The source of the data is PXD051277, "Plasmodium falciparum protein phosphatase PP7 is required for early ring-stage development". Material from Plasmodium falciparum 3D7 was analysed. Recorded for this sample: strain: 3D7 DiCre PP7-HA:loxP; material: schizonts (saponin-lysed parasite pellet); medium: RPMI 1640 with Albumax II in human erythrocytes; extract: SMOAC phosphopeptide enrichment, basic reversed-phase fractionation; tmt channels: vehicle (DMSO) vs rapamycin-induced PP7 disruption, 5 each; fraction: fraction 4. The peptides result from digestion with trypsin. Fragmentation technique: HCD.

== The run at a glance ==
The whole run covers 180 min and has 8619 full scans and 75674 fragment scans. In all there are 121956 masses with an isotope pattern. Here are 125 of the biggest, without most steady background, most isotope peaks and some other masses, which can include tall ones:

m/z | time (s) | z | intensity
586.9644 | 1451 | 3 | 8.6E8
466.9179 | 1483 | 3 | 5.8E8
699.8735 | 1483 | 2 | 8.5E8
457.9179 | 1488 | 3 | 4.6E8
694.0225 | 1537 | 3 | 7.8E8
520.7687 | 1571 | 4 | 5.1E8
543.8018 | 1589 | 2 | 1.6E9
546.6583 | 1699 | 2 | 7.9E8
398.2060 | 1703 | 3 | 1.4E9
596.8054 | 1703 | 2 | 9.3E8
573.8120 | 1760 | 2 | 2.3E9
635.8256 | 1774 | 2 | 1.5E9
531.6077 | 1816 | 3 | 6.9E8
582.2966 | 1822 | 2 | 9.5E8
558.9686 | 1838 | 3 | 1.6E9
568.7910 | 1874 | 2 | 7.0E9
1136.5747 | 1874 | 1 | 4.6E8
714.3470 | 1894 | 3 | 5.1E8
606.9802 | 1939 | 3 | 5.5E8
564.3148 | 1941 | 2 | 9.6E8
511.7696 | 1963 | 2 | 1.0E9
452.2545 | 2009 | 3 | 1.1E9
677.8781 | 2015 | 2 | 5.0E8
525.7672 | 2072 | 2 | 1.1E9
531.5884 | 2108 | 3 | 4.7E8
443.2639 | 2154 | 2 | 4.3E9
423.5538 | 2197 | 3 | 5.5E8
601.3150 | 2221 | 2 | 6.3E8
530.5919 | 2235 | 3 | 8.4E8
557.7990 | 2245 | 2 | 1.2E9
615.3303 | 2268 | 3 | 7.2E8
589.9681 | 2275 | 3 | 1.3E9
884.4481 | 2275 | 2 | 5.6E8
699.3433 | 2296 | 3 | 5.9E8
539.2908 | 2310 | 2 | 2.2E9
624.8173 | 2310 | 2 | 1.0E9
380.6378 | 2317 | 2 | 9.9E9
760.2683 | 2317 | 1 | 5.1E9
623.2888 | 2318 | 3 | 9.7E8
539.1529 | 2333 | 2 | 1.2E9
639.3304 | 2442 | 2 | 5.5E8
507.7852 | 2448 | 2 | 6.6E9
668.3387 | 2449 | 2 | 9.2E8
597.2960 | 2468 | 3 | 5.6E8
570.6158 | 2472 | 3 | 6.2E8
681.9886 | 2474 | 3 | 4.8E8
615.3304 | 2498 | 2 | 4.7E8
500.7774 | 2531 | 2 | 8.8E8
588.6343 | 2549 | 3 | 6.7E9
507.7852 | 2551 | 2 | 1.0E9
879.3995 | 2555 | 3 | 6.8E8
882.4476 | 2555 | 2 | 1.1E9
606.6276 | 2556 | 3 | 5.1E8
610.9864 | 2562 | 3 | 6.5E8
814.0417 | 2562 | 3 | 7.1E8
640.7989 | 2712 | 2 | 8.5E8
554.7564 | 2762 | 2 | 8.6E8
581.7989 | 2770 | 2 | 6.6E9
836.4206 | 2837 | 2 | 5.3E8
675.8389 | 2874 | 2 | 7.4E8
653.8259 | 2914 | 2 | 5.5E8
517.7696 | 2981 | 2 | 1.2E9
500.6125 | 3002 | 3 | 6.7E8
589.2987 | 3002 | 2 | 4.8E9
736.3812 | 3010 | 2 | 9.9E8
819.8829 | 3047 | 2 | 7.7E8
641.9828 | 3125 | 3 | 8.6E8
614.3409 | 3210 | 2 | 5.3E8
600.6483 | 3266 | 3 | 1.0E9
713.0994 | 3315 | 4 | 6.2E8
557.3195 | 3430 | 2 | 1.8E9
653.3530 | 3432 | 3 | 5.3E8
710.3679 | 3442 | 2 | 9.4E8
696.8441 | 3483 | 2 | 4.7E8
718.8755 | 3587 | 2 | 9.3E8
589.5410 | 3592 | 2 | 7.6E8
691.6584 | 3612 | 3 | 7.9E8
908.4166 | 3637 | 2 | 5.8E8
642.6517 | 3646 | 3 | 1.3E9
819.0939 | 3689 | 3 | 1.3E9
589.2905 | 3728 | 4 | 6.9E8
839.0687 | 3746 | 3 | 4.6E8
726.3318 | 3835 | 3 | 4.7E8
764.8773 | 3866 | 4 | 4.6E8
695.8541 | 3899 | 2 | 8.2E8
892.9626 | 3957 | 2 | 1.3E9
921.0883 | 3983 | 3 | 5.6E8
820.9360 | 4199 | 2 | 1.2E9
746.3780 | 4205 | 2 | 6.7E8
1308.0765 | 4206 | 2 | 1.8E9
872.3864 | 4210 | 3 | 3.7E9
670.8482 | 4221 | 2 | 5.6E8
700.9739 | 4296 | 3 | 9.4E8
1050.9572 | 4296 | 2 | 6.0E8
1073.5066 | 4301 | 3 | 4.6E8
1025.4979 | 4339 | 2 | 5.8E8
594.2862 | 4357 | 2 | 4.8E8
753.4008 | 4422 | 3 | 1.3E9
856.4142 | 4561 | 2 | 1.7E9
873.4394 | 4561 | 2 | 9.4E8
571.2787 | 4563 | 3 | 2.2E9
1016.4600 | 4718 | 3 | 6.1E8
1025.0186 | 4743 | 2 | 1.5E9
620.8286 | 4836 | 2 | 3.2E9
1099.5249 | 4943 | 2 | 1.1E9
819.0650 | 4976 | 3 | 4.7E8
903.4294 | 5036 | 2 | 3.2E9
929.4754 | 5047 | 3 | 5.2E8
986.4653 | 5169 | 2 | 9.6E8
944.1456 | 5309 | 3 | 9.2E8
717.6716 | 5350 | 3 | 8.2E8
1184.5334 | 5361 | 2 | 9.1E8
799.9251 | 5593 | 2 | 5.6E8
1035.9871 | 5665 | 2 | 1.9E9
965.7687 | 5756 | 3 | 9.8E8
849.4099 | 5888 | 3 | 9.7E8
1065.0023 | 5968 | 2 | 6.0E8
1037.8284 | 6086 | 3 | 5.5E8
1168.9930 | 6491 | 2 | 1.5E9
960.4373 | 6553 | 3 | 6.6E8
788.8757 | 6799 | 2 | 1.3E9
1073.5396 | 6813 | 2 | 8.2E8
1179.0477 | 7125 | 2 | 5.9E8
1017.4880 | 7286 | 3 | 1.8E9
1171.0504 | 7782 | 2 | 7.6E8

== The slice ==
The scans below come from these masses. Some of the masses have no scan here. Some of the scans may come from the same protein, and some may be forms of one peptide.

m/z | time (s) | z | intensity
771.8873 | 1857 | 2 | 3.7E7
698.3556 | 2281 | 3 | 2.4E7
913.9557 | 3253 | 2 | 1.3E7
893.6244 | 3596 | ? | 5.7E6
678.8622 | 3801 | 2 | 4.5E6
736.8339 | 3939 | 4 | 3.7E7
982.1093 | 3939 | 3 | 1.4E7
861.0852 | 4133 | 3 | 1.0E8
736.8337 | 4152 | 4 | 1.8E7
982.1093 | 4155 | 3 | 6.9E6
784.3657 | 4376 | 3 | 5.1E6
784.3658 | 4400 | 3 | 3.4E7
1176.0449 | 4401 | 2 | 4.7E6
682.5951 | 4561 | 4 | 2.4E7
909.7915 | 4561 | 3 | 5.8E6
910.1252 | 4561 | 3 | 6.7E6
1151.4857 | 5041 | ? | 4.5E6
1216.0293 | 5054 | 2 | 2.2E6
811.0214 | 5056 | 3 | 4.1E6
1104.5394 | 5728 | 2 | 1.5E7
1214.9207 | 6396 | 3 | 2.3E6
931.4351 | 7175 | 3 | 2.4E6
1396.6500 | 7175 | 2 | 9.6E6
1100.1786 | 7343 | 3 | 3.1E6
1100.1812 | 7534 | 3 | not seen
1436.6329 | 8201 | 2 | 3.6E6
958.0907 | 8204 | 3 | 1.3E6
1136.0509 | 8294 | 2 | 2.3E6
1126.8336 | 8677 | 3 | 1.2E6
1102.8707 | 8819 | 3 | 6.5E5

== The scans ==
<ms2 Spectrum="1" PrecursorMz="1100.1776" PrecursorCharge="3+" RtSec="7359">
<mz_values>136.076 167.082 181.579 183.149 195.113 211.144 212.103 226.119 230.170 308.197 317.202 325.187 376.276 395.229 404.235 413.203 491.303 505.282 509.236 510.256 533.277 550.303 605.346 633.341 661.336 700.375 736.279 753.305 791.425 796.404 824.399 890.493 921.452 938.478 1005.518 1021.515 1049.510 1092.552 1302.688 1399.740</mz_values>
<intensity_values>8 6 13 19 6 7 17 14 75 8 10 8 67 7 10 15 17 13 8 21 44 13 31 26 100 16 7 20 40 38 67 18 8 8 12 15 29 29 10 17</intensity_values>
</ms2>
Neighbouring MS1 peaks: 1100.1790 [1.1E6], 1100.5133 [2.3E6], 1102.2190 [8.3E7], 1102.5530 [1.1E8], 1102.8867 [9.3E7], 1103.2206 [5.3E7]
Fragment matches:
376.276 → y1 +K(+229.16)
491.303 → y2 +D
605.346 → y3 +N
791.425 → y4 +W
890.493 → y5 +V
1005.518 → y6 +D
1092.552 → y7 +S
1302.688 → y9 +PI
1399.740 → y10 +P
700.375 → y10(2+)
317.202 → b1 +(+229.16)-S
404.235 → b2 +S
533.277 → b3 +E
661.336 → b4 +Q
824.399 → b5 +Y
921.452 → b6 +P
1049.510 → b7 +Q
505.282 → a3
633.341 → a4
796.404 → a5
1021.515 → a7
183.149 → int(PI-28)
195.113 → int(PP)
211.144 → int(PI)
212.103 → int(PN)
226.119 → int(PQ)
308.197 → int(PPI)
325.187 → int(PNL)
395.229 → int(PPIS)
413.203 → int(PISD)
510.256 → int(PPISD)
136.076 → Y immonium
230.170 → tag ion
Top hit: (+229.16)-SSEQYPQPNLS(+79.97)DEDPPISDVWNDK(+229.16)
ID confidence: 99%
Protein: Rhoptry protein (PF3D7_1466900, Q8IKG8)

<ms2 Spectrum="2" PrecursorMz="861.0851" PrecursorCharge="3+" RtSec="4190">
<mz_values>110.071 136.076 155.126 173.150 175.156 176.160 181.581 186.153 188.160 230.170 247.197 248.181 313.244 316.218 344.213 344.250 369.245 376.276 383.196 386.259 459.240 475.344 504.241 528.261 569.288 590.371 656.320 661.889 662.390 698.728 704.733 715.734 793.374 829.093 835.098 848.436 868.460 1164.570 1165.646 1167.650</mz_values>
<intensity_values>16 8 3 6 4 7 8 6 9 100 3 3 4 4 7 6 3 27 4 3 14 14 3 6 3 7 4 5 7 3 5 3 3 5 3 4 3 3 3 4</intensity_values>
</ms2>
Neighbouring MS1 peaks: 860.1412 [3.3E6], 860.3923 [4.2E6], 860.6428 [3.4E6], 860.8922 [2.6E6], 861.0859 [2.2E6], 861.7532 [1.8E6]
Fragment matches:
376.276 → y1 +K(+229.16)
475.344 → y2 +V
590.371 → y3 +D
868.460 → y5 +YD
661.889 → y7(2+) +PK(+229.16)
344.213 → b1 +(+229.16)-N
459.240 → b2 +D
528.261 → b3-98
316.218 → a1
848.436 → int(PK(+229.16)YDD)
136.076 → Y immonium
230.170 → tag ion
662.390 → y7(2+) M+1
Top hit: (+229.16)-NDS(+79.97)FNENEPK(+229.16)YDDVK(+229.16)
ID confidence: 99%
Protein: Rhoptry protein (PF3D7_1466900, Q8IKG8)

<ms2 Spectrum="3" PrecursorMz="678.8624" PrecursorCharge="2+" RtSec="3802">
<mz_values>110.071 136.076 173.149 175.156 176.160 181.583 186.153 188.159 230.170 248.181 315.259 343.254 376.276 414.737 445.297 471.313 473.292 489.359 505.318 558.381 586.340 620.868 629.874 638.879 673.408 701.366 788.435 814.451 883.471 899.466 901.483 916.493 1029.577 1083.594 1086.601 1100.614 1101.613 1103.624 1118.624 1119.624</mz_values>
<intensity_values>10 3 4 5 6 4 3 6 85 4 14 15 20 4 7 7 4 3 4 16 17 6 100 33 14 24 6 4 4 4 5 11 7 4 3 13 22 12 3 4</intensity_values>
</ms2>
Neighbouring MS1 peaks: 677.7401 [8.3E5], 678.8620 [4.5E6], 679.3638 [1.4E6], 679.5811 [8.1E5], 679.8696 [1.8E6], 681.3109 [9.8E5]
Fragment matches:
376.276 → y1 +K(+229.16)
343.254 → b1 +(+229.16)-I
471.313 → b2 +Q
586.340 → b3 +D
701.366 → b4 +D
814.451 → b5 +I
445.297 → y2-98
558.381 → y3-98
673.408 → y4-98
788.435 → y5-98
916.493 → y6-98
883.471 → b6-98
315.259 → a1
629.874 → parent-98(2+)
230.170 → tag ion
Top hit: (+229.16)-IQDDIS(+79.97)K(+229.16)
ID confidence: 99%
Protein: Rhoptry protein (PF3D7_1466900, Q8IKG8)

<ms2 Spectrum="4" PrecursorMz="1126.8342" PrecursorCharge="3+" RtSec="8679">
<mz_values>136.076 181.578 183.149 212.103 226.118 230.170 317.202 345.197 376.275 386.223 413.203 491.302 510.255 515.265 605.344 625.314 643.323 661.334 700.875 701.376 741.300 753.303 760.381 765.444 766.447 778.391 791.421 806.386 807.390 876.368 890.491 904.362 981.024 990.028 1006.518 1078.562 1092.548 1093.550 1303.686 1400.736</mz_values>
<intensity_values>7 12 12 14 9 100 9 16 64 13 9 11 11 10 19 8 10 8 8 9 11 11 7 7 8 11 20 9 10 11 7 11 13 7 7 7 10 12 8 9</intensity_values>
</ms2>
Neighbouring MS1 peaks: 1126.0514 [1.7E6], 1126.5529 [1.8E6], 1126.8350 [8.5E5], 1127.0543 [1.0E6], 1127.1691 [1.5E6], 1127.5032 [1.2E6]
Relative to scan 1, this peptide measures about 79.97 Da heavier. Recurring here: that scan's b1, y1, y2, y3, y4, y5 and y7. Moved by the same mass: that scan's b4 to 741.300, b5 to 904.362.
Fragment matches:
376.275 → y1 +K(+229.16)
491.302 → y2 +D
605.344 → y3 +N
791.421 → y4 +W
890.491 → y5 +V
1092.548 → y7 +SD
317.202 → b1 +(+229.16)-S
741.300 → b4 +S(+79.97)EQ
904.362 → b5 +Y
386.223 → b2-98
515.265 → b3-98
643.323 → b4-98
806.386 → b5-98
876.368 → a5
413.203 → int(PISD)
510.255 → int(PPISD)
136.076 → Y immonium
230.170 → tag ion
1093.550 → y7 M+1
Top hit: (+229.16)-SS(+79.97)EQYPQPNLS(+79.97)DEDPPISDVWNDK(+229.16)
ID confidence: 85%
Protein: Rhoptry protein (PF3D7_1466900, Q8IKG8)

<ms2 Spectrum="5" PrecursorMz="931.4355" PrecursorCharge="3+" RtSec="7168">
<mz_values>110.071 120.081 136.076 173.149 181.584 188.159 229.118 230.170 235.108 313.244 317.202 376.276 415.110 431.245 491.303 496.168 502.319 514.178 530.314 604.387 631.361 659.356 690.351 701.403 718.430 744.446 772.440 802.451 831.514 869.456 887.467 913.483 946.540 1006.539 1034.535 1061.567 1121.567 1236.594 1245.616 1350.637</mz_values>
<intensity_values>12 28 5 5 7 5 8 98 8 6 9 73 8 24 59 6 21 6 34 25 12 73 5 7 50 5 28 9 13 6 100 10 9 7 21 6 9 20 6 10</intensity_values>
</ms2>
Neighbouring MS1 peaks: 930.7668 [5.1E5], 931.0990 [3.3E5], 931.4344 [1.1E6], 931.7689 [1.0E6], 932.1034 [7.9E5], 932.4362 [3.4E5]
Fragment matches:
376.276 → y1 +K(+229.16)
491.303 → y2 +D
604.387 → y3 +I
718.430 → y4 +N
831.514 → y5 +I
946.540 → y6 +D
1061.567 → y7 +D
317.202 → b1 +(+229.16)-S
431.245 → b2 +N
530.314 → b3 +V
659.356 → b4 +E
772.440 → b5 +L
887.467 → b6 +D
1034.535 → b7 +F
1121.567 → b8 +S
1236.594 → b9 +D
1350.637 → b10 +N
701.403 → y4-17
1245.616 → y9-98
869.456 → b6-18
502.319 → a3
631.361 → a4
744.446 → a5
1006.539 → a7
229.118 → int(VE)
235.108 → int(FS)
120.081 → F immonium
230.170 → tag ion
Top hit: (+229.16)-SNVELDFSDNVS(+79.97)DDDINIDK(+229.16)
ID confidence: 99%
Protein: Rhoptry protein (PF3D7_1466900, Q8IKG8)

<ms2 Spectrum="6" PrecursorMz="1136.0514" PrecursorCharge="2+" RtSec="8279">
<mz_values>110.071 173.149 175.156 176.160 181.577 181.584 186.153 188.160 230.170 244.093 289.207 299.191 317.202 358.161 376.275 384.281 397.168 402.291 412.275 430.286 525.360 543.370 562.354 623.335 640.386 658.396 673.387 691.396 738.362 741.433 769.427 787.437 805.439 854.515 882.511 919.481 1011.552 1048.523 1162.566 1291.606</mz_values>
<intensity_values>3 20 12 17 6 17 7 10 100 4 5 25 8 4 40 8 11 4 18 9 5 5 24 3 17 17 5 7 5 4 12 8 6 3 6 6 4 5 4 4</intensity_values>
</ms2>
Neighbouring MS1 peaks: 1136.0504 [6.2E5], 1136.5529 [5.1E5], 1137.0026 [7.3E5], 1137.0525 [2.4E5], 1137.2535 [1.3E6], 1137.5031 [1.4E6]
Fragment matches:
376.275 → y1 +K(+229.16)
562.354 → y2 +W
691.396 → y3 +E
805.439 → y4 +N
919.481 → y5 +N
1048.523 → y6 +E
1162.566 → y7 +N
1291.606 → y8 +E
397.168 → b1 +(+229.16)-S(+79.97)
623.335 → b3 +LL
738.362 → b4 +D
673.387 → y3-18
412.275 → b2-98
525.360 → b3-98
640.386 → b4-98
769.427 → b5-98
882.511 → b6-98
1011.552 → b7-98
358.161 → int(LDE)
230.170 → tag ion
Top hit: (+229.16)-S(+79.97)LLDELENENNEWK(+229.16)
ID confidence: 99%
Protein: Rhoptry protein (PF3D7_1466900, Q8IKG8)

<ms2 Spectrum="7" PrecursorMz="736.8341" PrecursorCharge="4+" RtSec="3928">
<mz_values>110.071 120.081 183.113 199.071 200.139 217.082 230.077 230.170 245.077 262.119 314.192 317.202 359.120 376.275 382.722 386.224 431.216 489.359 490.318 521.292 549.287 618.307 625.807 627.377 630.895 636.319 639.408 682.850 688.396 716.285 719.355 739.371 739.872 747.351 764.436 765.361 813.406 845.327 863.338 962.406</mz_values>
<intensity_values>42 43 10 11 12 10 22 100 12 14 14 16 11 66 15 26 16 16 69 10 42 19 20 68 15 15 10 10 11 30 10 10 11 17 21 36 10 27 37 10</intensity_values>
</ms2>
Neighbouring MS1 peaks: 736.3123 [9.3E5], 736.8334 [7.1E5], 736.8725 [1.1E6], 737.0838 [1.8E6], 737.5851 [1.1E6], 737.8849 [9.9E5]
Fragment matches:
376.275 → y1 +K(+229.16)
490.318 → y2 +N
627.377 → y3 +H
314.192 → y3(2+)
764.436 → y4 +H
382.722 → y4(2+)
625.807 → y8(2+)
739.371 → y10(2+) +NI
317.202 → b1 +(+229.16)-S
863.338 → b5
962.406 → b6 +V
386.224 → b2-98
549.287 → b3-98
636.319 → b4-98
716.285 → b4-18
765.361 → b5-98
845.327 → b5-18
199.071 → int(SE-18)
217.082 → int(SE)
230.077 → int(ND)
245.077 → int(DE)
262.119 → int(FN)
359.120 → int(NDE)
110.071 → H immonium
120.081 → F immonium
230.170 → tag ion
739.872 → y10(2+) M+1
Top hit: (+229.16)-SS(+79.97)YSEVNDEFNINNEEHHNK(+229.16)
ID confidence: 95%
Protein: Rhoptry protein (PF3D7_1466900, Q8IKG8)

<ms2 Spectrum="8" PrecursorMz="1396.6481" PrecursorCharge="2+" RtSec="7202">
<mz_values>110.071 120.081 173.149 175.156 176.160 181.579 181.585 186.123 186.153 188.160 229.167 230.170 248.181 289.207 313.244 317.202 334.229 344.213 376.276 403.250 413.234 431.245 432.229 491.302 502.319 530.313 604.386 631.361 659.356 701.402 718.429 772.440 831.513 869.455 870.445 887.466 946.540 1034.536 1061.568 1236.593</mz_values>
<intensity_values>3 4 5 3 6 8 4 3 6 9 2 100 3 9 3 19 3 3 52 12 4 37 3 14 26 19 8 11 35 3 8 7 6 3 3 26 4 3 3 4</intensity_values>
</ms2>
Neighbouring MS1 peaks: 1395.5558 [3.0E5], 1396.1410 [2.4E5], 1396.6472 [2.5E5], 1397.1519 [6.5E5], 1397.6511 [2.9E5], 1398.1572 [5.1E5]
The same neutral mass as scan 5, at another charge. The peaks in common include that scan's b9, y1, y2, y3, y4, y5, y6 and y7.
Fragment matches:
376.276 → y1 +K(+229.16)
491.302 → y2 +D
604.386 → y3 +I
718.429 → y4 +N
831.513 → y5 +I
946.540 → y6 +D
1061.568 → y7 +D
317.202 → b1 +(+229.16)-S
431.245 → b2 +N
530.313 → b3 +V
659.356 → b4 +E
772.440 → b5 +L
887.466 → b6 +D
1034.536 → b7 +F
1236.593 → b9 +SD
701.402 → y4-17
413.234 → b2-18
869.455 → b6-18
870.445 → b6-17
289.207 → a1
403.250 → a2
502.319 → a3
631.361 → a4
120.081 → F immonium
230.170 → tag ion
Top hit: (+229.16)-SNVELDFSDNVS(+79.97)DDDINIDK(+229.16)
ID confidence: 95%
Protein: Rhoptry protein (PF3D7_1466900, Q8IKG8)

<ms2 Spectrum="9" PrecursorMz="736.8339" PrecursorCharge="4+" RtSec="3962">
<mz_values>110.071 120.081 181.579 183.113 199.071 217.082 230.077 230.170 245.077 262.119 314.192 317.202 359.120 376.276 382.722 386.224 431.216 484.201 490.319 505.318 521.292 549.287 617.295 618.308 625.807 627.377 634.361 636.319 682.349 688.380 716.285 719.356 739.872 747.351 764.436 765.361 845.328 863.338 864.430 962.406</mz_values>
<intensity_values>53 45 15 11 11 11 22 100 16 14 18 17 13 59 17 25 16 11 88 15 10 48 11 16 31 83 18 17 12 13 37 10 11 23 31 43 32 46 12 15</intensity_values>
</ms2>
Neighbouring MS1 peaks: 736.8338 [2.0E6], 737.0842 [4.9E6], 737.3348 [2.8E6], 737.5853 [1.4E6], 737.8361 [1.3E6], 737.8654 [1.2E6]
The same precursor as scan 7. The peaks in common include that scan's b6, y1, y2, y3, y3(2+), y4, y4(2+) and y8(2+).
Fragment matches:
376.276 → y1 +K(+229.16)
490.319 → y2 +N
627.377 → y3 +H
314.192 → y3(2+)
764.436 → y4 +H
382.722 → y4(2+)
625.807 → y8(2+)
682.349 → y9(2+) +I
317.202 → b1 +(+229.16)-S
484.201 → b2 +S(+79.97)
863.338 → b5 +YSE
962.406 → b6 +V
617.295 → y8-17(2+)
386.224 → b2-98
549.287 → b3-98
636.319 → b4-98
716.285 → b4-18
765.361 → b5-98
845.328 → b5-18
864.430 → b6-98
199.071 → int(SE-18)
217.082 → int(SE)
230.077 → int(ND)
245.077 → int(DE)
262.119 → int(FN)
359.120 → int(NDE)
110.071 → H immonium
120.081 → F immonium
230.170 → tag ion
Top hit: (+229.16)-SS(+79.97)YSEVNDEFNINNEEHHNK(+229.16)
ID confidence: 95%
Protein: Rhoptry protein (PF3D7_1466900, Q8IKG8)

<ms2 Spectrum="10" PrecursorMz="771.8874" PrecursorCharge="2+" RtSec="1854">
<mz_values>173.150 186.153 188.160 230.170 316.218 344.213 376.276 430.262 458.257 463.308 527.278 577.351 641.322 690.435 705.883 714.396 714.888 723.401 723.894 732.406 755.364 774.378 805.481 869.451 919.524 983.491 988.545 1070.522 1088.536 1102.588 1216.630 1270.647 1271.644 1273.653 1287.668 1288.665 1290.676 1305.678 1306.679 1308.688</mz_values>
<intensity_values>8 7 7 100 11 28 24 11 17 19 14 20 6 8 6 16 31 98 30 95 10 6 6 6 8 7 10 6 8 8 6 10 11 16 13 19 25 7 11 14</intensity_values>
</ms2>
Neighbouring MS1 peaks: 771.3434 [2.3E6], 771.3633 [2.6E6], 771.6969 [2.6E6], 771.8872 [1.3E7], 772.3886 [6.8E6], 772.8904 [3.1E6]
Fragment matches:
376.276 → y1 +K(+229.16)
463.308 → y2 +S
577.351 → y3 +N
690.435 → y4 +L
344.213 → b1 +(+229.16)-N
458.257 → b2 +N
527.278 → b3-98
641.322 → b4-98
755.364 → b5-98
316.218 → a1
430.262 → a2
230.170 → tag ion
Top hit: (+229.16)-NNS(+79.97)NNLNSK(+229.16)
ID confidence: 99%
Protein: Rhoptry protein (PF3D7_1466900, Q8IKG8)

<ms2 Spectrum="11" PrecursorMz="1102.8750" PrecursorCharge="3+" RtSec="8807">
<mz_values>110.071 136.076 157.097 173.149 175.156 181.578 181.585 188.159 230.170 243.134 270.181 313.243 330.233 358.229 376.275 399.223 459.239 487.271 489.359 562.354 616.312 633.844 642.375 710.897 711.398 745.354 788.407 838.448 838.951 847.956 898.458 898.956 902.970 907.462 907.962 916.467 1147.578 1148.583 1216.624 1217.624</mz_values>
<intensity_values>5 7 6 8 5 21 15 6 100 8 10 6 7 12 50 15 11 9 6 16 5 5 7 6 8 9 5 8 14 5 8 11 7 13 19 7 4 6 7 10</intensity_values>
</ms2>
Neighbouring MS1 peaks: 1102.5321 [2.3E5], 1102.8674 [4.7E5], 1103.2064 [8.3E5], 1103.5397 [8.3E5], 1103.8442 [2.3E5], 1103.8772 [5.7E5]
Fragment matches:
376.275 → y1 +K(+229.16)
562.354 → y2 +W
358.229 → b1 +(+229.16)-Q
487.271 → b2 +E
616.312 → b3 +E
745.354 → b4 +E
788.407 → y4-17
838.448 → b10-98(2+)
902.970 → b11-98(2+)
330.233 → a1
136.076 → Y immonium
230.170 → tag ion
838.951 → b10-98(2+) M+1
Top hit: (+229.16)-QEEEYK(+229.16)S(+79.97)LLDELENENNEWK(+229.16)
ID confidence: 90%
Protein: Rhoptry protein (PF3D7_1466900, Q8IKG8)

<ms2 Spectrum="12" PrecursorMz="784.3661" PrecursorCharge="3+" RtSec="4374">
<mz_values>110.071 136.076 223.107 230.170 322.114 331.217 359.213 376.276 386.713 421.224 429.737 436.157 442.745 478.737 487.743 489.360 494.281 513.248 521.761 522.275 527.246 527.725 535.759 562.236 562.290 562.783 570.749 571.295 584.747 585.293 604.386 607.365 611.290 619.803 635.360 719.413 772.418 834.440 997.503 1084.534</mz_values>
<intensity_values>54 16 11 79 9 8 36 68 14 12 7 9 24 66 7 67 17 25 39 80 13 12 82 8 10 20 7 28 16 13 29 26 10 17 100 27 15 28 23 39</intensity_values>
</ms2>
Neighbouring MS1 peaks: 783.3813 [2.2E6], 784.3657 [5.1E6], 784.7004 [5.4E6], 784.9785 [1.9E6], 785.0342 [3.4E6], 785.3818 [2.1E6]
Fragment matches:
376.276 → y1 +K(+229.16)
489.360 → y2 +I
604.386 → y3 +D
719.413 → y4 +D
834.440 → y5 +D
997.503 → y6 +Y
1084.534 → y7 +S
359.213 → b1 +(+229.16)-E
522.275 → b2 +Y
635.360 → b3 +I
772.418 → b4 +H
386.713 → b4(2+)
527.725 → b6(2+) +S(+79.97)D
584.747 → b7(2+) +N
421.224 → b5-98(2+)
478.737 → b6-98(2+)
535.759 → b7-98(2+)
585.293 → b8-98(2+)
331.217 → a1
494.281 → a2
607.365 → a3
110.071 → H immonium
136.076 → Y immonium
230.170 → tag ion
Top hit: (+229.16)-EYIHS(+79.97)DNVSYDDDIK(+229.16)
ID confidence: 99%
Protein: Rhoptry protein (PF3D7_1466900, Q8IKG8)

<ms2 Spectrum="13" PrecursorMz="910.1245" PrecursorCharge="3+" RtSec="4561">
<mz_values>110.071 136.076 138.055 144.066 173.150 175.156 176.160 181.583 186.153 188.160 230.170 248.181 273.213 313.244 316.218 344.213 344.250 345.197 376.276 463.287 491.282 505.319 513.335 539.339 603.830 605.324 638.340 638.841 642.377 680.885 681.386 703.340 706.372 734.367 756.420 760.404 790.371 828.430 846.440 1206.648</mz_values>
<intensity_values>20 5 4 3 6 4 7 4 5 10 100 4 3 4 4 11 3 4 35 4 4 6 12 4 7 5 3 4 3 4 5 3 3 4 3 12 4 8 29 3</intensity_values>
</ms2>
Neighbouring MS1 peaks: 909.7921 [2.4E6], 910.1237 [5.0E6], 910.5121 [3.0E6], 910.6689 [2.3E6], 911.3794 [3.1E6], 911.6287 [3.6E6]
Fragment matches:
376.276 → y1 +K(+229.16)
513.335 → y2 +H
642.377 → y3 +E
756.420 → y4 +N
344.213 → b1 +(+229.16)-N
491.282 → b2 +F
605.324 → b3 +N
734.367 → b4 +E
1206.648 → b6 +K(+229.16)D
603.830 → b6(2+)
638.340 → b7-98(2+)
316.218 → a1
463.287 → a2
706.372 → a4
110.071 → H immonium
230.170 → tag ion
638.841 → b7-98(2+) M+1
Top hit: (+229.16)-NFNEK(+229.16)DS(+79.97)LLNEENEHK(+229.16) via the M+1 peak
ID confidence: 98%
Protein: Rhoptry protein (PF3D7_1466900, Q8IKG8)

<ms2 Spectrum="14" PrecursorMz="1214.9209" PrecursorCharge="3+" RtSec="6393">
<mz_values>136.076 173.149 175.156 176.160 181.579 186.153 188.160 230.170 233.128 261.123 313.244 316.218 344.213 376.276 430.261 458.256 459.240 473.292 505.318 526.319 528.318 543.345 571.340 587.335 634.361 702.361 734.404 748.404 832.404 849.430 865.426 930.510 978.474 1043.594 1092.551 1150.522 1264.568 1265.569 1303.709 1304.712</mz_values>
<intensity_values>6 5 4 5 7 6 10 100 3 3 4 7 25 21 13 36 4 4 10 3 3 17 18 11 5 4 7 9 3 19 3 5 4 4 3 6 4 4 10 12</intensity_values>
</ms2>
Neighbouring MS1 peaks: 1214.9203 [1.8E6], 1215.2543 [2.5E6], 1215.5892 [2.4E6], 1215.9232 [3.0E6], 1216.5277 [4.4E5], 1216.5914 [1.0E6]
Fragment matches:
376.276 → y1 +K(+229.16)
505.318 → y2 +E
634.361 → y3 +E
748.404 → y4 +N
344.213 → b1 +(+229.16)-N
458.256 → b2 +N
571.340 → b3 +I
734.404 → b4 +Y
849.430 → b5 +D
978.474 → b6 +E
1150.522 → b8 +GD
1264.568 → b9 +N
930.510 → y6-98
1043.594 → y7-98
1303.709 → y9-98
832.404 → b5-17
316.218 → a1
430.261 → a2
543.345 → a3
233.128 → int(PY-28)
261.123 → int(PY)
473.292 → int(K(+229.16)D)
587.335 → int(DNK(+229.16))
702.361 → int(DNK(+229.16)D)
136.076 → Y immonium
230.170 → tag ion
1265.569 → b9 M+1
1304.712 → y9-98 M+1
Top hit: (+229.16)-NNIYDEGDNLYDNK(+229.16)DPYIS(+79.97)INEEK(+229.16)
ID confidence: 99%
Protein: Rhoptry protein (PF3D7_1466900, Q8IKG8)

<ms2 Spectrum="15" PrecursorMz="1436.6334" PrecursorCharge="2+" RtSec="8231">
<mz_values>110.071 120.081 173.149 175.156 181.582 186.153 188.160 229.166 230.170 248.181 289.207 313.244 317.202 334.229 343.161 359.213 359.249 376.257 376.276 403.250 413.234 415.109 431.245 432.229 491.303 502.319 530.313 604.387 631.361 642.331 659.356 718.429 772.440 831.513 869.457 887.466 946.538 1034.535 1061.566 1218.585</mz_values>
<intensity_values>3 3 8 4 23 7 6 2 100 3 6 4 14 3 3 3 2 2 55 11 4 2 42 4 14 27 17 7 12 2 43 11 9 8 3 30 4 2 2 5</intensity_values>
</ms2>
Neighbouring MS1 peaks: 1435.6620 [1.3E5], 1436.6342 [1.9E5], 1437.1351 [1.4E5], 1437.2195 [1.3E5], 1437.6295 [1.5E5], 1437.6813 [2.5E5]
Relative to scan 5, the neutral mass is about 79.97 Da heavier. Shared peaks include that scan's b7, y1, y2, y3, y4, y5, y6 and y7.
Fragment matches:
376.276 → y1 +K(+229.16)
491.303 → y2 +D
604.387 → y3 +I
718.429 → y4 +N
831.513 → y5 +I
946.538 → y6 +D
1061.566 → y7 +D
317.202 → b1 +(+229.16)-S
431.245 → b2 +N
530.313 → b3 +V
659.356 → b4 +E
772.440 → b5 +L
887.466 → b6 +D
1034.535 → b7 +F
359.249 → y1-17
413.234 → b2-18
642.331 → b4-17
869.457 → b6-18
1218.585 → b9-98
289.207 → a1
403.250 → a2
502.319 → a3
631.361 → a4
343.161 → int(NVE)
120.081 → F immonium
230.170 → tag ion
Top hit: (+229.16)-SNVELDFS(+79.97)DNVS(+79.97)DDDINIDK(+229.16)
ID confidence: 99%
Protein: Rhoptry protein (PF3D7_1466900, Q8IKG8)

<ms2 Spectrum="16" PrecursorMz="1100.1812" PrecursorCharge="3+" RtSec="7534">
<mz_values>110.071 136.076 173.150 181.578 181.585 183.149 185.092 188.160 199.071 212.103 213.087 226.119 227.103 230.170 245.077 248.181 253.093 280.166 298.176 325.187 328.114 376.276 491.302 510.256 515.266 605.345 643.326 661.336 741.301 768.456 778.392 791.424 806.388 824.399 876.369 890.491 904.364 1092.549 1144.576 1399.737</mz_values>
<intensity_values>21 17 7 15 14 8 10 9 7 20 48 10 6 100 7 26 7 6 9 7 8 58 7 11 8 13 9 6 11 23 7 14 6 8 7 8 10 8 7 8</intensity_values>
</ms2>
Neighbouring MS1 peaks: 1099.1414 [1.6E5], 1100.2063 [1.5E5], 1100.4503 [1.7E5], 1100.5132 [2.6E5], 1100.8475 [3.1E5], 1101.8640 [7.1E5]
The same precursor as scan 1, but 3 min later. A modification may sit on another residue here, which would move the fragments between the two sites. Recurring here: that scan's y1, y2, y3, y4, y5, y7 and y10.
Fragment matches:
376.276 → y1 +K(+229.16)
491.302 → y2 +D
605.345 → y3 +N
791.424 → y4 +W
890.491 → y5 +V
1092.549 → y7 +SD
1399.737 → y10 +PPI
741.301 → b4
904.364 → b5 +Y
515.266 → b3-98
643.326 → b4-98
806.388 → b5-98
876.369 → a5
280.166 → int(PIS-18)
298.176 → int(PIS)
325.187 → int(PNL)
510.256 → int(PPISD)
136.076 → Y immonium
230.170 → tag ion
Top hit: (+229.16)-SS(+79.97)EQYPQPNLSDEDPPISDVWNDK(+229.16)
ID confidence: 55%
Could also be: (+229.16)-S(+79.97)SEQYPQPNLSDEDPPISDVWNDK(+229.16) (35%)
The doubt is over which residue is modified.
Protein: Rhoptry protein (PF3D7_1466900, Q8IKG8)

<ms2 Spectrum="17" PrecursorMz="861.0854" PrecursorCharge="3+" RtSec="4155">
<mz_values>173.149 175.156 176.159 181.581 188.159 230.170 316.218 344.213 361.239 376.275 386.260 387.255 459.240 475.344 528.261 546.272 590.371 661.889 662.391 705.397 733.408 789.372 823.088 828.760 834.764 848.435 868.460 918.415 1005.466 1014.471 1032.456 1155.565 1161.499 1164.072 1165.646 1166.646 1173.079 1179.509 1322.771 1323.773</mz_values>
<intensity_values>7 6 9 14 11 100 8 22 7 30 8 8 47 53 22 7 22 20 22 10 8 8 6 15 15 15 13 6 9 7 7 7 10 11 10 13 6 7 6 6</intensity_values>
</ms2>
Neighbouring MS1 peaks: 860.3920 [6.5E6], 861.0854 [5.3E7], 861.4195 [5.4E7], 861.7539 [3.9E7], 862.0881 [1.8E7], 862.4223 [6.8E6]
Same precursor as scan 2. Shared peaks include that scan's b1, b2, y1, y2, y3, y5 and y7(2+).
Fragment matches:
376.275 → y1 +K(+229.16)
475.344 → y2 +V
590.371 → y3 +D
705.397 → y4 +D
868.460 → y5 +Y
1322.771 → y7 +PK(+229.16)
661.889 → y7(2+)
344.213 → b1 +(+229.16)-N
459.240 → b2 +D
528.261 → b3-98
789.372 → b5-98
918.415 → b6-98
1032.456 → b7-98
1161.499 → b8-98
316.218 → a1
733.408 → int(PK(+229.16)YD)
848.435 → int(PK(+229.16)YDD)
230.170 → tag ion
662.391 → y7(2+) M+1
1323.773 → y7 M+1
Top hit: (+229.16)-NDS(+79.97)FNENEPK(+229.16)YDDVK(+229.16)
ID confidence: 99%
Protein: Rhoptry protein (PF3D7_1466900, Q8IKG8)

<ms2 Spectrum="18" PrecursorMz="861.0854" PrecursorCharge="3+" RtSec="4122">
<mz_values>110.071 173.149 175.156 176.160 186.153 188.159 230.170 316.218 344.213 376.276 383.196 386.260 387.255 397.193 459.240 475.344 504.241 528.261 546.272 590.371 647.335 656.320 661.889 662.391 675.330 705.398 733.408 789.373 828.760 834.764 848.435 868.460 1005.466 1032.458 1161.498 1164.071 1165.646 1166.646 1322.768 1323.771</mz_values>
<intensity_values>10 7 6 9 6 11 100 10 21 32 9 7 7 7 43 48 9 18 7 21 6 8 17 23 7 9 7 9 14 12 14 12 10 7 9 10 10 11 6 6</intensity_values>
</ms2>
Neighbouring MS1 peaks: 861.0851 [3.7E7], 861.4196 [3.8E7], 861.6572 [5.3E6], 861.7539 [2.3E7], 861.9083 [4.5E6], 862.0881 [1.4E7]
Same precursor as scan 17. The peaks in common include that scan's b2, y1, y2, y3, y4, y5, y7 and y7(2+).
Fragment matches:
376.276 → y1 +K(+229.16)
475.344 → y2 +V
590.371 → y3 +D
705.398 → y4 +D
868.460 → y5 +Y
1322.768 → y7 +PK(+229.16)
661.889 → y7(2+)
344.213 → b1 +(+229.16)-N
459.240 → b2 +D
528.261 → b3-98
675.330 → b4-98
789.373 → b5-98
1032.458 → b7-98
1161.498 → b8-98
316.218 → a1
733.408 → int(PK(+229.16)YD)
848.435 → int(PK(+229.16)YDD)
230.170 → tag ion
662.391 → y7(2+) M+1
1323.771 → y7 M+1
Top hit: (+229.16)-NDS(+79.97)FNENEPK(+229.16)YDDVK(+229.16)
ID confidence: 99%
Protein: Rhoptry protein (PF3D7_1466900, Q8IKG8)

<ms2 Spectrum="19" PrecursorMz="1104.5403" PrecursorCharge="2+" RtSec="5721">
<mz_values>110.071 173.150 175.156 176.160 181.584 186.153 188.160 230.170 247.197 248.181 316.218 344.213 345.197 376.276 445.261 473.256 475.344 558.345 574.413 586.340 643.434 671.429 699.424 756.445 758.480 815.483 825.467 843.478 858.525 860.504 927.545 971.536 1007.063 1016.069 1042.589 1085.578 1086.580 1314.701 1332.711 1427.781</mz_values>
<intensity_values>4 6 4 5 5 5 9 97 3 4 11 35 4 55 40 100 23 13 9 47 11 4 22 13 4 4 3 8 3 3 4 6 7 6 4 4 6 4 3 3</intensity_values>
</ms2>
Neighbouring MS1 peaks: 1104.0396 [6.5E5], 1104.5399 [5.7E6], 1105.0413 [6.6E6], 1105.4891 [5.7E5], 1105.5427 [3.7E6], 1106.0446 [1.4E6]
Fragment matches:
376.276 → y1 +K(+229.16)
475.344 → y2 +V
574.413 → y3 +V
344.213 → b1 +(+229.16)-N
473.256 → b2 +E
586.340 → b3 +I
699.424 → b4 +L
756.445 → b5 +G
843.478 → b6 +S
971.536 → b7 +Q
1085.578 → b8 +N
643.434 → y4-98
858.525 → y6-98
825.467 → b6-18
316.218 → a1
445.261 → a2
558.345 → a3
671.429 → a4
815.483 → a6
230.170 → tag ion
Top hit: (+229.16)-NEILGSQNS(+79.97)TNS(+79.97)VVK(+229.16)
ID confidence: 90%
Could also be: (+229.16)-NEILGSQNS(+79.97)T(+79.97)NSVVK(+229.16) (5%)
The doubt is over which residue is modified.
Protein: Rhoptry protein (PF3D7_1466900, Q8IKG8)

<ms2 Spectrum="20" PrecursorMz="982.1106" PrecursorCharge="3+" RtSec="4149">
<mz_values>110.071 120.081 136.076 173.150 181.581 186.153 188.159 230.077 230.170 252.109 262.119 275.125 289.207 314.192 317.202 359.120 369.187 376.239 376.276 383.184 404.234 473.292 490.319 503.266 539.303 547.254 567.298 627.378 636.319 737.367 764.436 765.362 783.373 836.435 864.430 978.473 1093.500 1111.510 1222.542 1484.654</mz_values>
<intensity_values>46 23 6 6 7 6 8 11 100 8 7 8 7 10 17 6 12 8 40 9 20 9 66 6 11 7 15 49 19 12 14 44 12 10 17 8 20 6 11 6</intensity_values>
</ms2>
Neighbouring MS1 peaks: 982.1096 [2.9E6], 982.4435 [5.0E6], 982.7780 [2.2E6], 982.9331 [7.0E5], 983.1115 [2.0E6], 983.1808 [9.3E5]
Same neutral mass as scan 7, in a different charge state, but 4 min later. A modification may sit on another residue here, which would move the fragments between the two sites. Recurring here: that scan's b1, y1, y2, y3, y3(2+) and y4.
Fragment matches:
376.276 → y1 +K(+229.16)
490.319 → y2 +N
627.378 → y3 +H
314.192 → y3(2+)
764.436 → y4 +H
317.202 → b1 +(+229.16)-S
404.234 → b2 +S
567.298 → b3 +Y
473.292 → y2-17
636.319 → b4-98
765.362 → b5-98
864.430 → b6-98
978.473 → b7-98
1093.500 → b8-98
1222.542 → b9-98
289.207 → a1
376.239 → a2
539.303 → a3
230.077 → int(ND)
252.109 → int(HN)
262.119 → int(FN)
275.125 → int(HH)
359.120 → int(NDE)
110.071 → H immonium
120.081 → F immonium
136.076 → Y immonium
230.170 → tag ion
Top hit: (+229.16)-SSYS(+79.97)EVNDEFNINNEEHHNK(+229.16)
ID confidence: 99%
Protein: Rhoptry protein (PF3D7_1466900, Q8IKG8)

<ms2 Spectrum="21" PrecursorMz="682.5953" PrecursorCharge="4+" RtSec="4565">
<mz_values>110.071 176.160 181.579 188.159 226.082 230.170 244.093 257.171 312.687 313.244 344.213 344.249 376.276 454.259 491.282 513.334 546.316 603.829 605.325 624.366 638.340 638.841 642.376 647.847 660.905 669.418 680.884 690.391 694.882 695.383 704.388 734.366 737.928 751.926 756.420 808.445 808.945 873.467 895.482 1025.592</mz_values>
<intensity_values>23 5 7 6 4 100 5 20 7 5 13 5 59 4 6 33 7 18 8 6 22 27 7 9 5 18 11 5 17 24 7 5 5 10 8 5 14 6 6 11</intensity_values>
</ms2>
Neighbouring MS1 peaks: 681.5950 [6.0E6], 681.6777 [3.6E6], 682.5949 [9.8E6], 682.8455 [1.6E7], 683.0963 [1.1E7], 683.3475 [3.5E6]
Fragment matches:
376.276 → y1 +K(+229.16)
513.334 → y2 +H
257.171 → y2(2+)
642.376 → y3 +E
756.420 → y4 +N
344.213 → b1 +(+229.16)-N
491.282 → b2 +F
605.325 → b3 +N
734.366 → b4 +E
546.316 → b5(2+) +K(+229.16)
603.829 → b6(2+) +D
624.366 → y3-18
312.687 → y3-18(2+)
638.340 → b7-98(2+)
694.882 → b8-98(2+)
808.445 → b10-98(2+)
226.082 → int(NE-18)
244.093 → int(NE)
110.071 → H immonium
230.170 → tag ion
638.841 → b7-98(2+) M+1
695.383 → b8-98(2+) M+1
Top hit: (+229.16)-NFNEK(+229.16)DS(+79.97)LLNEENEHK(+229.16)
ID confidence: 99%
Protein: Rhoptry protein (PF3D7_1466900, Q8IKG8)

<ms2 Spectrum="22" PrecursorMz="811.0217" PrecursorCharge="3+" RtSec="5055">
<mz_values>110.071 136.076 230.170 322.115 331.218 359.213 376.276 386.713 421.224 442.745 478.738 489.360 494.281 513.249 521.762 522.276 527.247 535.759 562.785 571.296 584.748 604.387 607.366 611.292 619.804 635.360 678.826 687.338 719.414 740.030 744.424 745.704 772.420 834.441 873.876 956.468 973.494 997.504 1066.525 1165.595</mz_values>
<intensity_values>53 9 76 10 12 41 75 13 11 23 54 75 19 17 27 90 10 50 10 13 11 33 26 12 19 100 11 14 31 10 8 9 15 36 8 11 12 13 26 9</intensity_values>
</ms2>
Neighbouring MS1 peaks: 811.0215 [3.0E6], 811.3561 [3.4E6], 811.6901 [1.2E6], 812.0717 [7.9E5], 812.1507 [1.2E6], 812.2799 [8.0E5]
Relative to scan 12, this peptide measures about 79.97 Da heavier. The peaks in common include that scan's b4(2+), b7(2+), y1, y2, y3, y4, y5 and y6.
Fragment matches:
376.276 → y1 +K(+229.16)
489.360 → y2 +I
604.387 → y3 +D
719.414 → y4 +D
834.441 → y5 +D
997.504 → y6 +Y
359.213 → b1 +(+229.16)-E
522.276 → b2 +Y
635.360 → b3 +I
772.420 → b4 +H
386.713 → b4(2+)
584.748 → b7(2+) +S(+79.97)DN
1066.525 → y7-98
1165.595 → y8-98
421.224 → b5-98(2+)
956.468 → b6-98
478.738 → b6-98(2+)
535.759 → b7-98(2+)
331.218 → a1
494.281 → a2
607.366 → a3
744.424 → a4
110.071 → H immonium
136.076 → Y immonium
230.170 → tag ion
Top hit: (+229.16)-EYIHS(+79.97)DNVS(+79.97)YDDDIK(+229.16)
ID confidence: 99%
Protein: Rhoptry protein (PF3D7_1466900, Q8IKG8)

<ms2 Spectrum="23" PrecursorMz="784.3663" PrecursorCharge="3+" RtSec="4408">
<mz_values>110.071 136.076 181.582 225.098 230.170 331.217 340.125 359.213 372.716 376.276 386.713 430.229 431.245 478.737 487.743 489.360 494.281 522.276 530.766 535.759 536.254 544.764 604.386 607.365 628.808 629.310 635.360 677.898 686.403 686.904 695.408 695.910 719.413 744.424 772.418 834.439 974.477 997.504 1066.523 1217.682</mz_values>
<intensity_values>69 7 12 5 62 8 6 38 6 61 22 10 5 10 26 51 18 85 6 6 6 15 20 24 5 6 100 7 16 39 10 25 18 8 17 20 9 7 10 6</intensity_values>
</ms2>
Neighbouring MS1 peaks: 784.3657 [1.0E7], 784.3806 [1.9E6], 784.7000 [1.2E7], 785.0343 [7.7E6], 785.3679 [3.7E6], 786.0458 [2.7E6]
The same precursor as scan 12. A modification may sit on another residue here, which would move the fragments between the two sites. The peaks in common include that scan's b4, b4(2+), y1, y2, y3, y4, y5 and y6.
Fragment matches:
376.276 → y1 +K(+229.16)
489.360 → y2 +I
604.386 → y3 +D
719.413 → y4 +D
834.439 → y5 +D
997.504 → y6 +Y
359.213 → b1 +(+229.16)-E
522.276 → b2 +Y
635.360 → b3 +I
772.418 → b4 +H
386.713 → b4(2+)
430.229 → b5(2+) +S
974.477 → b6 +D
487.743 → b6(2+)
544.764 → b7(2+) +N
1066.523 → y7-98
478.737 → b6-18(2+)
535.759 → b7-18(2+)
536.254 → b7-17(2+)
628.808 → b9-98(2+)
331.217 → a1
494.281 → a2
607.365 → a3
744.424 → a4
225.098 → int(HS)
340.125 → int(HSD)
110.071 → H immonium
136.076 → Y immonium
230.170 → tag ion
629.310 → b9-98(2+) M+1
Top hit: (+229.16)-EYIHSDNVS(+79.97)YDDDIK(+229.16)
ID confidence: 99%
Protein: Rhoptry protein (PF3D7_1466900, Q8IKG8)

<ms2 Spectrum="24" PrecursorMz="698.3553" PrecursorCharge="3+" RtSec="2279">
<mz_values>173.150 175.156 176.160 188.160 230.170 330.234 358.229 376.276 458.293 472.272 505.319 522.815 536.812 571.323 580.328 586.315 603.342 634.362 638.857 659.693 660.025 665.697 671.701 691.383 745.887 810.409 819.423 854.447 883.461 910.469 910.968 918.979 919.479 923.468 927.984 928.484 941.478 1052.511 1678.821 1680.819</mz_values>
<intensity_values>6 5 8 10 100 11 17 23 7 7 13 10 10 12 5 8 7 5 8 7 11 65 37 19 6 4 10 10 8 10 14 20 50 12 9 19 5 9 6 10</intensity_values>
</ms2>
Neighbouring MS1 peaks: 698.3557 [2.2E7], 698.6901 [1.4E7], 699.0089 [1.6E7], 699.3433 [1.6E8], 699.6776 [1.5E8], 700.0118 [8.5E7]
Fragment matches:
376.276 → y1 +K(+229.16)
505.319 → y2 +E
634.362 → y3 +E
691.383 → y4 +G
854.447 → y5 +Y
358.229 → b1 +(+229.16)-Q
472.272 → b2 +N
586.315 → b3 +N
536.812 → b5(2+) +K(+229.16)E
923.468 → y6-98
1052.511 → y7-98
571.323 → b6-98(2+)
745.887 → b9-98(2+)
810.409 → b10-98(2+)
330.234 → a1
665.697 → parent-98(3+)
230.170 → tag ion
Top hit: (+229.16)-QNNK(+229.16)ES(+79.97)YGEEK(+229.16)
ID confidence: 99%
Protein: Rhoptry protein (PF3D7_1466900, Q8IKG8)

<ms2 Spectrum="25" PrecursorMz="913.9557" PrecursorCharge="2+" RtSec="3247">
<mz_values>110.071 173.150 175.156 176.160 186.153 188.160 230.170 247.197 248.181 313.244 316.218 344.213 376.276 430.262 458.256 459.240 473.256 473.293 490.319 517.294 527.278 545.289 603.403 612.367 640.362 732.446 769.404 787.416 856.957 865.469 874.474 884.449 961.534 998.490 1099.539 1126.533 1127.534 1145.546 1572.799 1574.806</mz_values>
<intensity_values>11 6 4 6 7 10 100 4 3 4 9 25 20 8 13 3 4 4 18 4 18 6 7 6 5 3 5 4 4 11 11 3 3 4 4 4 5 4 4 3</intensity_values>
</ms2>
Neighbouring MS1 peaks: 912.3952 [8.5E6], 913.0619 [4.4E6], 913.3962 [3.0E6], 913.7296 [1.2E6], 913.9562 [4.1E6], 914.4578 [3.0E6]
Fragment matches:
376.276 → y1 +K(+229.16)
490.319 → y2 +N
603.403 → y3 +I
732.446 → y4 +E
545.289 → y7(2+) +ENN
344.213 → b1 +(+229.16)-N
458.256 → b2 +N
473.293 → y2-17
527.278 → b3-98
640.362 → b4-98
769.404 → b5-98
1126.533 → b8-98
316.218 → a1
430.262 → a2
230.170 → tag ion
Top hit: (+229.16)-NNS(+79.97)LENNEINK(+229.16)
ID confidence: 99%
Protein: Rhoptry protein (PF3D7_1466900, Q8IKG8)

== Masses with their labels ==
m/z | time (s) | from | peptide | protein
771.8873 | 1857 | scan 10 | (+229.16)-NNS(+79.97)NNLNSK(+229.16) | Rhoptry protein (Q8IKG8)
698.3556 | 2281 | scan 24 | (+229.16)-QNNK(+229.16)ES(+79.97)YGEEK(+229.16) | Rhoptry protein (Q8IKG8)
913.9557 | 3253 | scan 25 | (+229.16)-NNS(+79.97)LENNEINK(+229.16) | Rhoptry protein (Q8IKG8)
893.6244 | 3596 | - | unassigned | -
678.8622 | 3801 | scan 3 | (+229.16)-IQDDIS(+79.97)K(+229.16) | Rhoptry protein (Q8IKG8)
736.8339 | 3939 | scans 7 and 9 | (+229.16)-SS(+79.97)YSEVNDEFNINNEEHHNK(+229.16) | Rhoptry protein (Q8IKG8)
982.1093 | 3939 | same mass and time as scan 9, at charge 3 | (+229.16)-SS(+79.97)YSEVNDEFNINNEEHHNK(+229.16) | Rhoptry protein (Q8IKG8)
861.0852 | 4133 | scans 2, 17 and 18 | (+229.16)-NDS(+79.97)FNENEPK(+229.16)YDDVK(+229.16) | Rhoptry protein (Q8IKG8)
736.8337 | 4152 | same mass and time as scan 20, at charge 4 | (+229.16)-SSYS(+79.97)EVNDEFNINNEEHHNK(+229.16) | Rhoptry protein (Q8IKG8)
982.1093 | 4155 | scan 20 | (+229.16)-SSYS(+79.97)EVNDEFNINNEEHHNK(+229.16) | Rhoptry protein (Q8IKG8)
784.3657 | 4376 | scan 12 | (+229.16)-EYIHS(+79.97)DNVSYDDDIK(+229.16) | Rhoptry protein (Q8IKG8)
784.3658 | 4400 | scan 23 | (+229.16)-EYIHSDNVS(+79.97)YDDDIK(+229.16) | Rhoptry protein (Q8IKG8)
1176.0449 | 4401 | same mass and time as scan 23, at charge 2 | (+229.16)-EYIHSDNVS(+79.97)YDDDIK(+229.16) | Rhoptry protein (Q8IKG8)
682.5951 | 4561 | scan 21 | (+229.16)-NFNEK(+229.16)DS(+79.97)LLNEENEHK(+229.16) | Rhoptry protein (Q8IKG8)
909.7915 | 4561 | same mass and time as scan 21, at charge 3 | (+229.16)-NFNEK(+229.16)DS(+79.97)LLNEENEHK(+229.16) | Rhoptry protein (Q8IKG8)
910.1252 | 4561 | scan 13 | (+229.16)-NFNEK(+229.16)DS(+79.97)LLNEENEHK(+229.16) via the M+1 peak | Rhoptry protein (Q8IKG8)
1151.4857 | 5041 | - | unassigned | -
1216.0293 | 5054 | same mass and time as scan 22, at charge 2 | (+229.16)-EYIHS(+79.97)DNVS(+79.97)YDDDIK(+229.16) | Rhoptry protein (Q8IKG8)
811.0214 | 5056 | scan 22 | (+229.16)-EYIHS(+79.97)DNVS(+79.97)YDDDIK(+229.16) | Rhoptry protein (Q8IKG8)
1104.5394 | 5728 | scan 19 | (+229.16)-NEILGSQNS(+79.97)TNS(+79.97)VVK(+229.16) (site uncertain) | Rhoptry protein (Q8IKG8)
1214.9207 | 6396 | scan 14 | (+229.16)-NNIYDEGDNLYDNK(+229.16)DPYIS(+79.97)INEEK(+229.16) | Rhoptry protein (Q8IKG8)
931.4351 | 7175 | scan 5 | (+229.16)-SNVELDFSDNVS(+79.97)DDDINIDK(+229.16) | Rhoptry protein (Q8IKG8)
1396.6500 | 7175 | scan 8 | (+229.16)-SNVELDFSDNVS(+79.97)DDDINIDK(+229.16) | Rhoptry protein (Q8IKG8)
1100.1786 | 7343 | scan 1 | (+229.16)-SSEQYPQPNLS(+79.97)DEDPPISDVWNDK(+229.16) | Rhoptry protein (Q8IKG8)
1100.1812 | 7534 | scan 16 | (+229.16)-SS(+79.97)EQYPQPNLSDEDPPISDVWNDK(+229.16) (site uncertain) | Rhoptry protein (Q8IKG8)
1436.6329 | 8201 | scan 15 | (+229.16)-SNVELDFS(+79.97)DNVS(+79.97)DDDINIDK(+229.16) | Rhoptry protein (Q8IKG8)
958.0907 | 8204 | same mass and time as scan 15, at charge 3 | (+229.16)-SNVELDFS(+79.97)DNVS(+79.97)DDDINIDK(+229.16) | Rhoptry protein (Q8IKG8)
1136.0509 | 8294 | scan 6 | (+229.16)-S(+79.97)LLDELENENNEWK(+229.16) | Rhoptry protein (Q8IKG8)
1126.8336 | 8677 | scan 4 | (+229.16)-SS(+79.97)EQYPQPNLS(+79.97)DEDPPISDVWNDK(+229.16) | Rhoptry protein (Q8IKG8)
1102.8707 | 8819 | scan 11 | (+229.16)-QEEEYK(+229.16)S(+79.97)LLDELENENNEWK(+229.16) | Rhoptry protein (Q8IKG8)

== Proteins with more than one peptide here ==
- Scans 1, 2, 3, 4, 5, 6, 7, 8, 9, 10, 11, 12, 13, 14, 15, 16, 17, 18, 19, 20, 21, 22, 23, 24 and 25: 14 peptides of Rhoptry protein (PF3D7_1466900, Q8IKG8). These scans cover residues 12-31, 102-112, 246-265, 312-327, 436-455, 783-793, 993-999, 1047-1061, 1122-1160, 1214-1237 and 1382-1405 of its 1416 residues.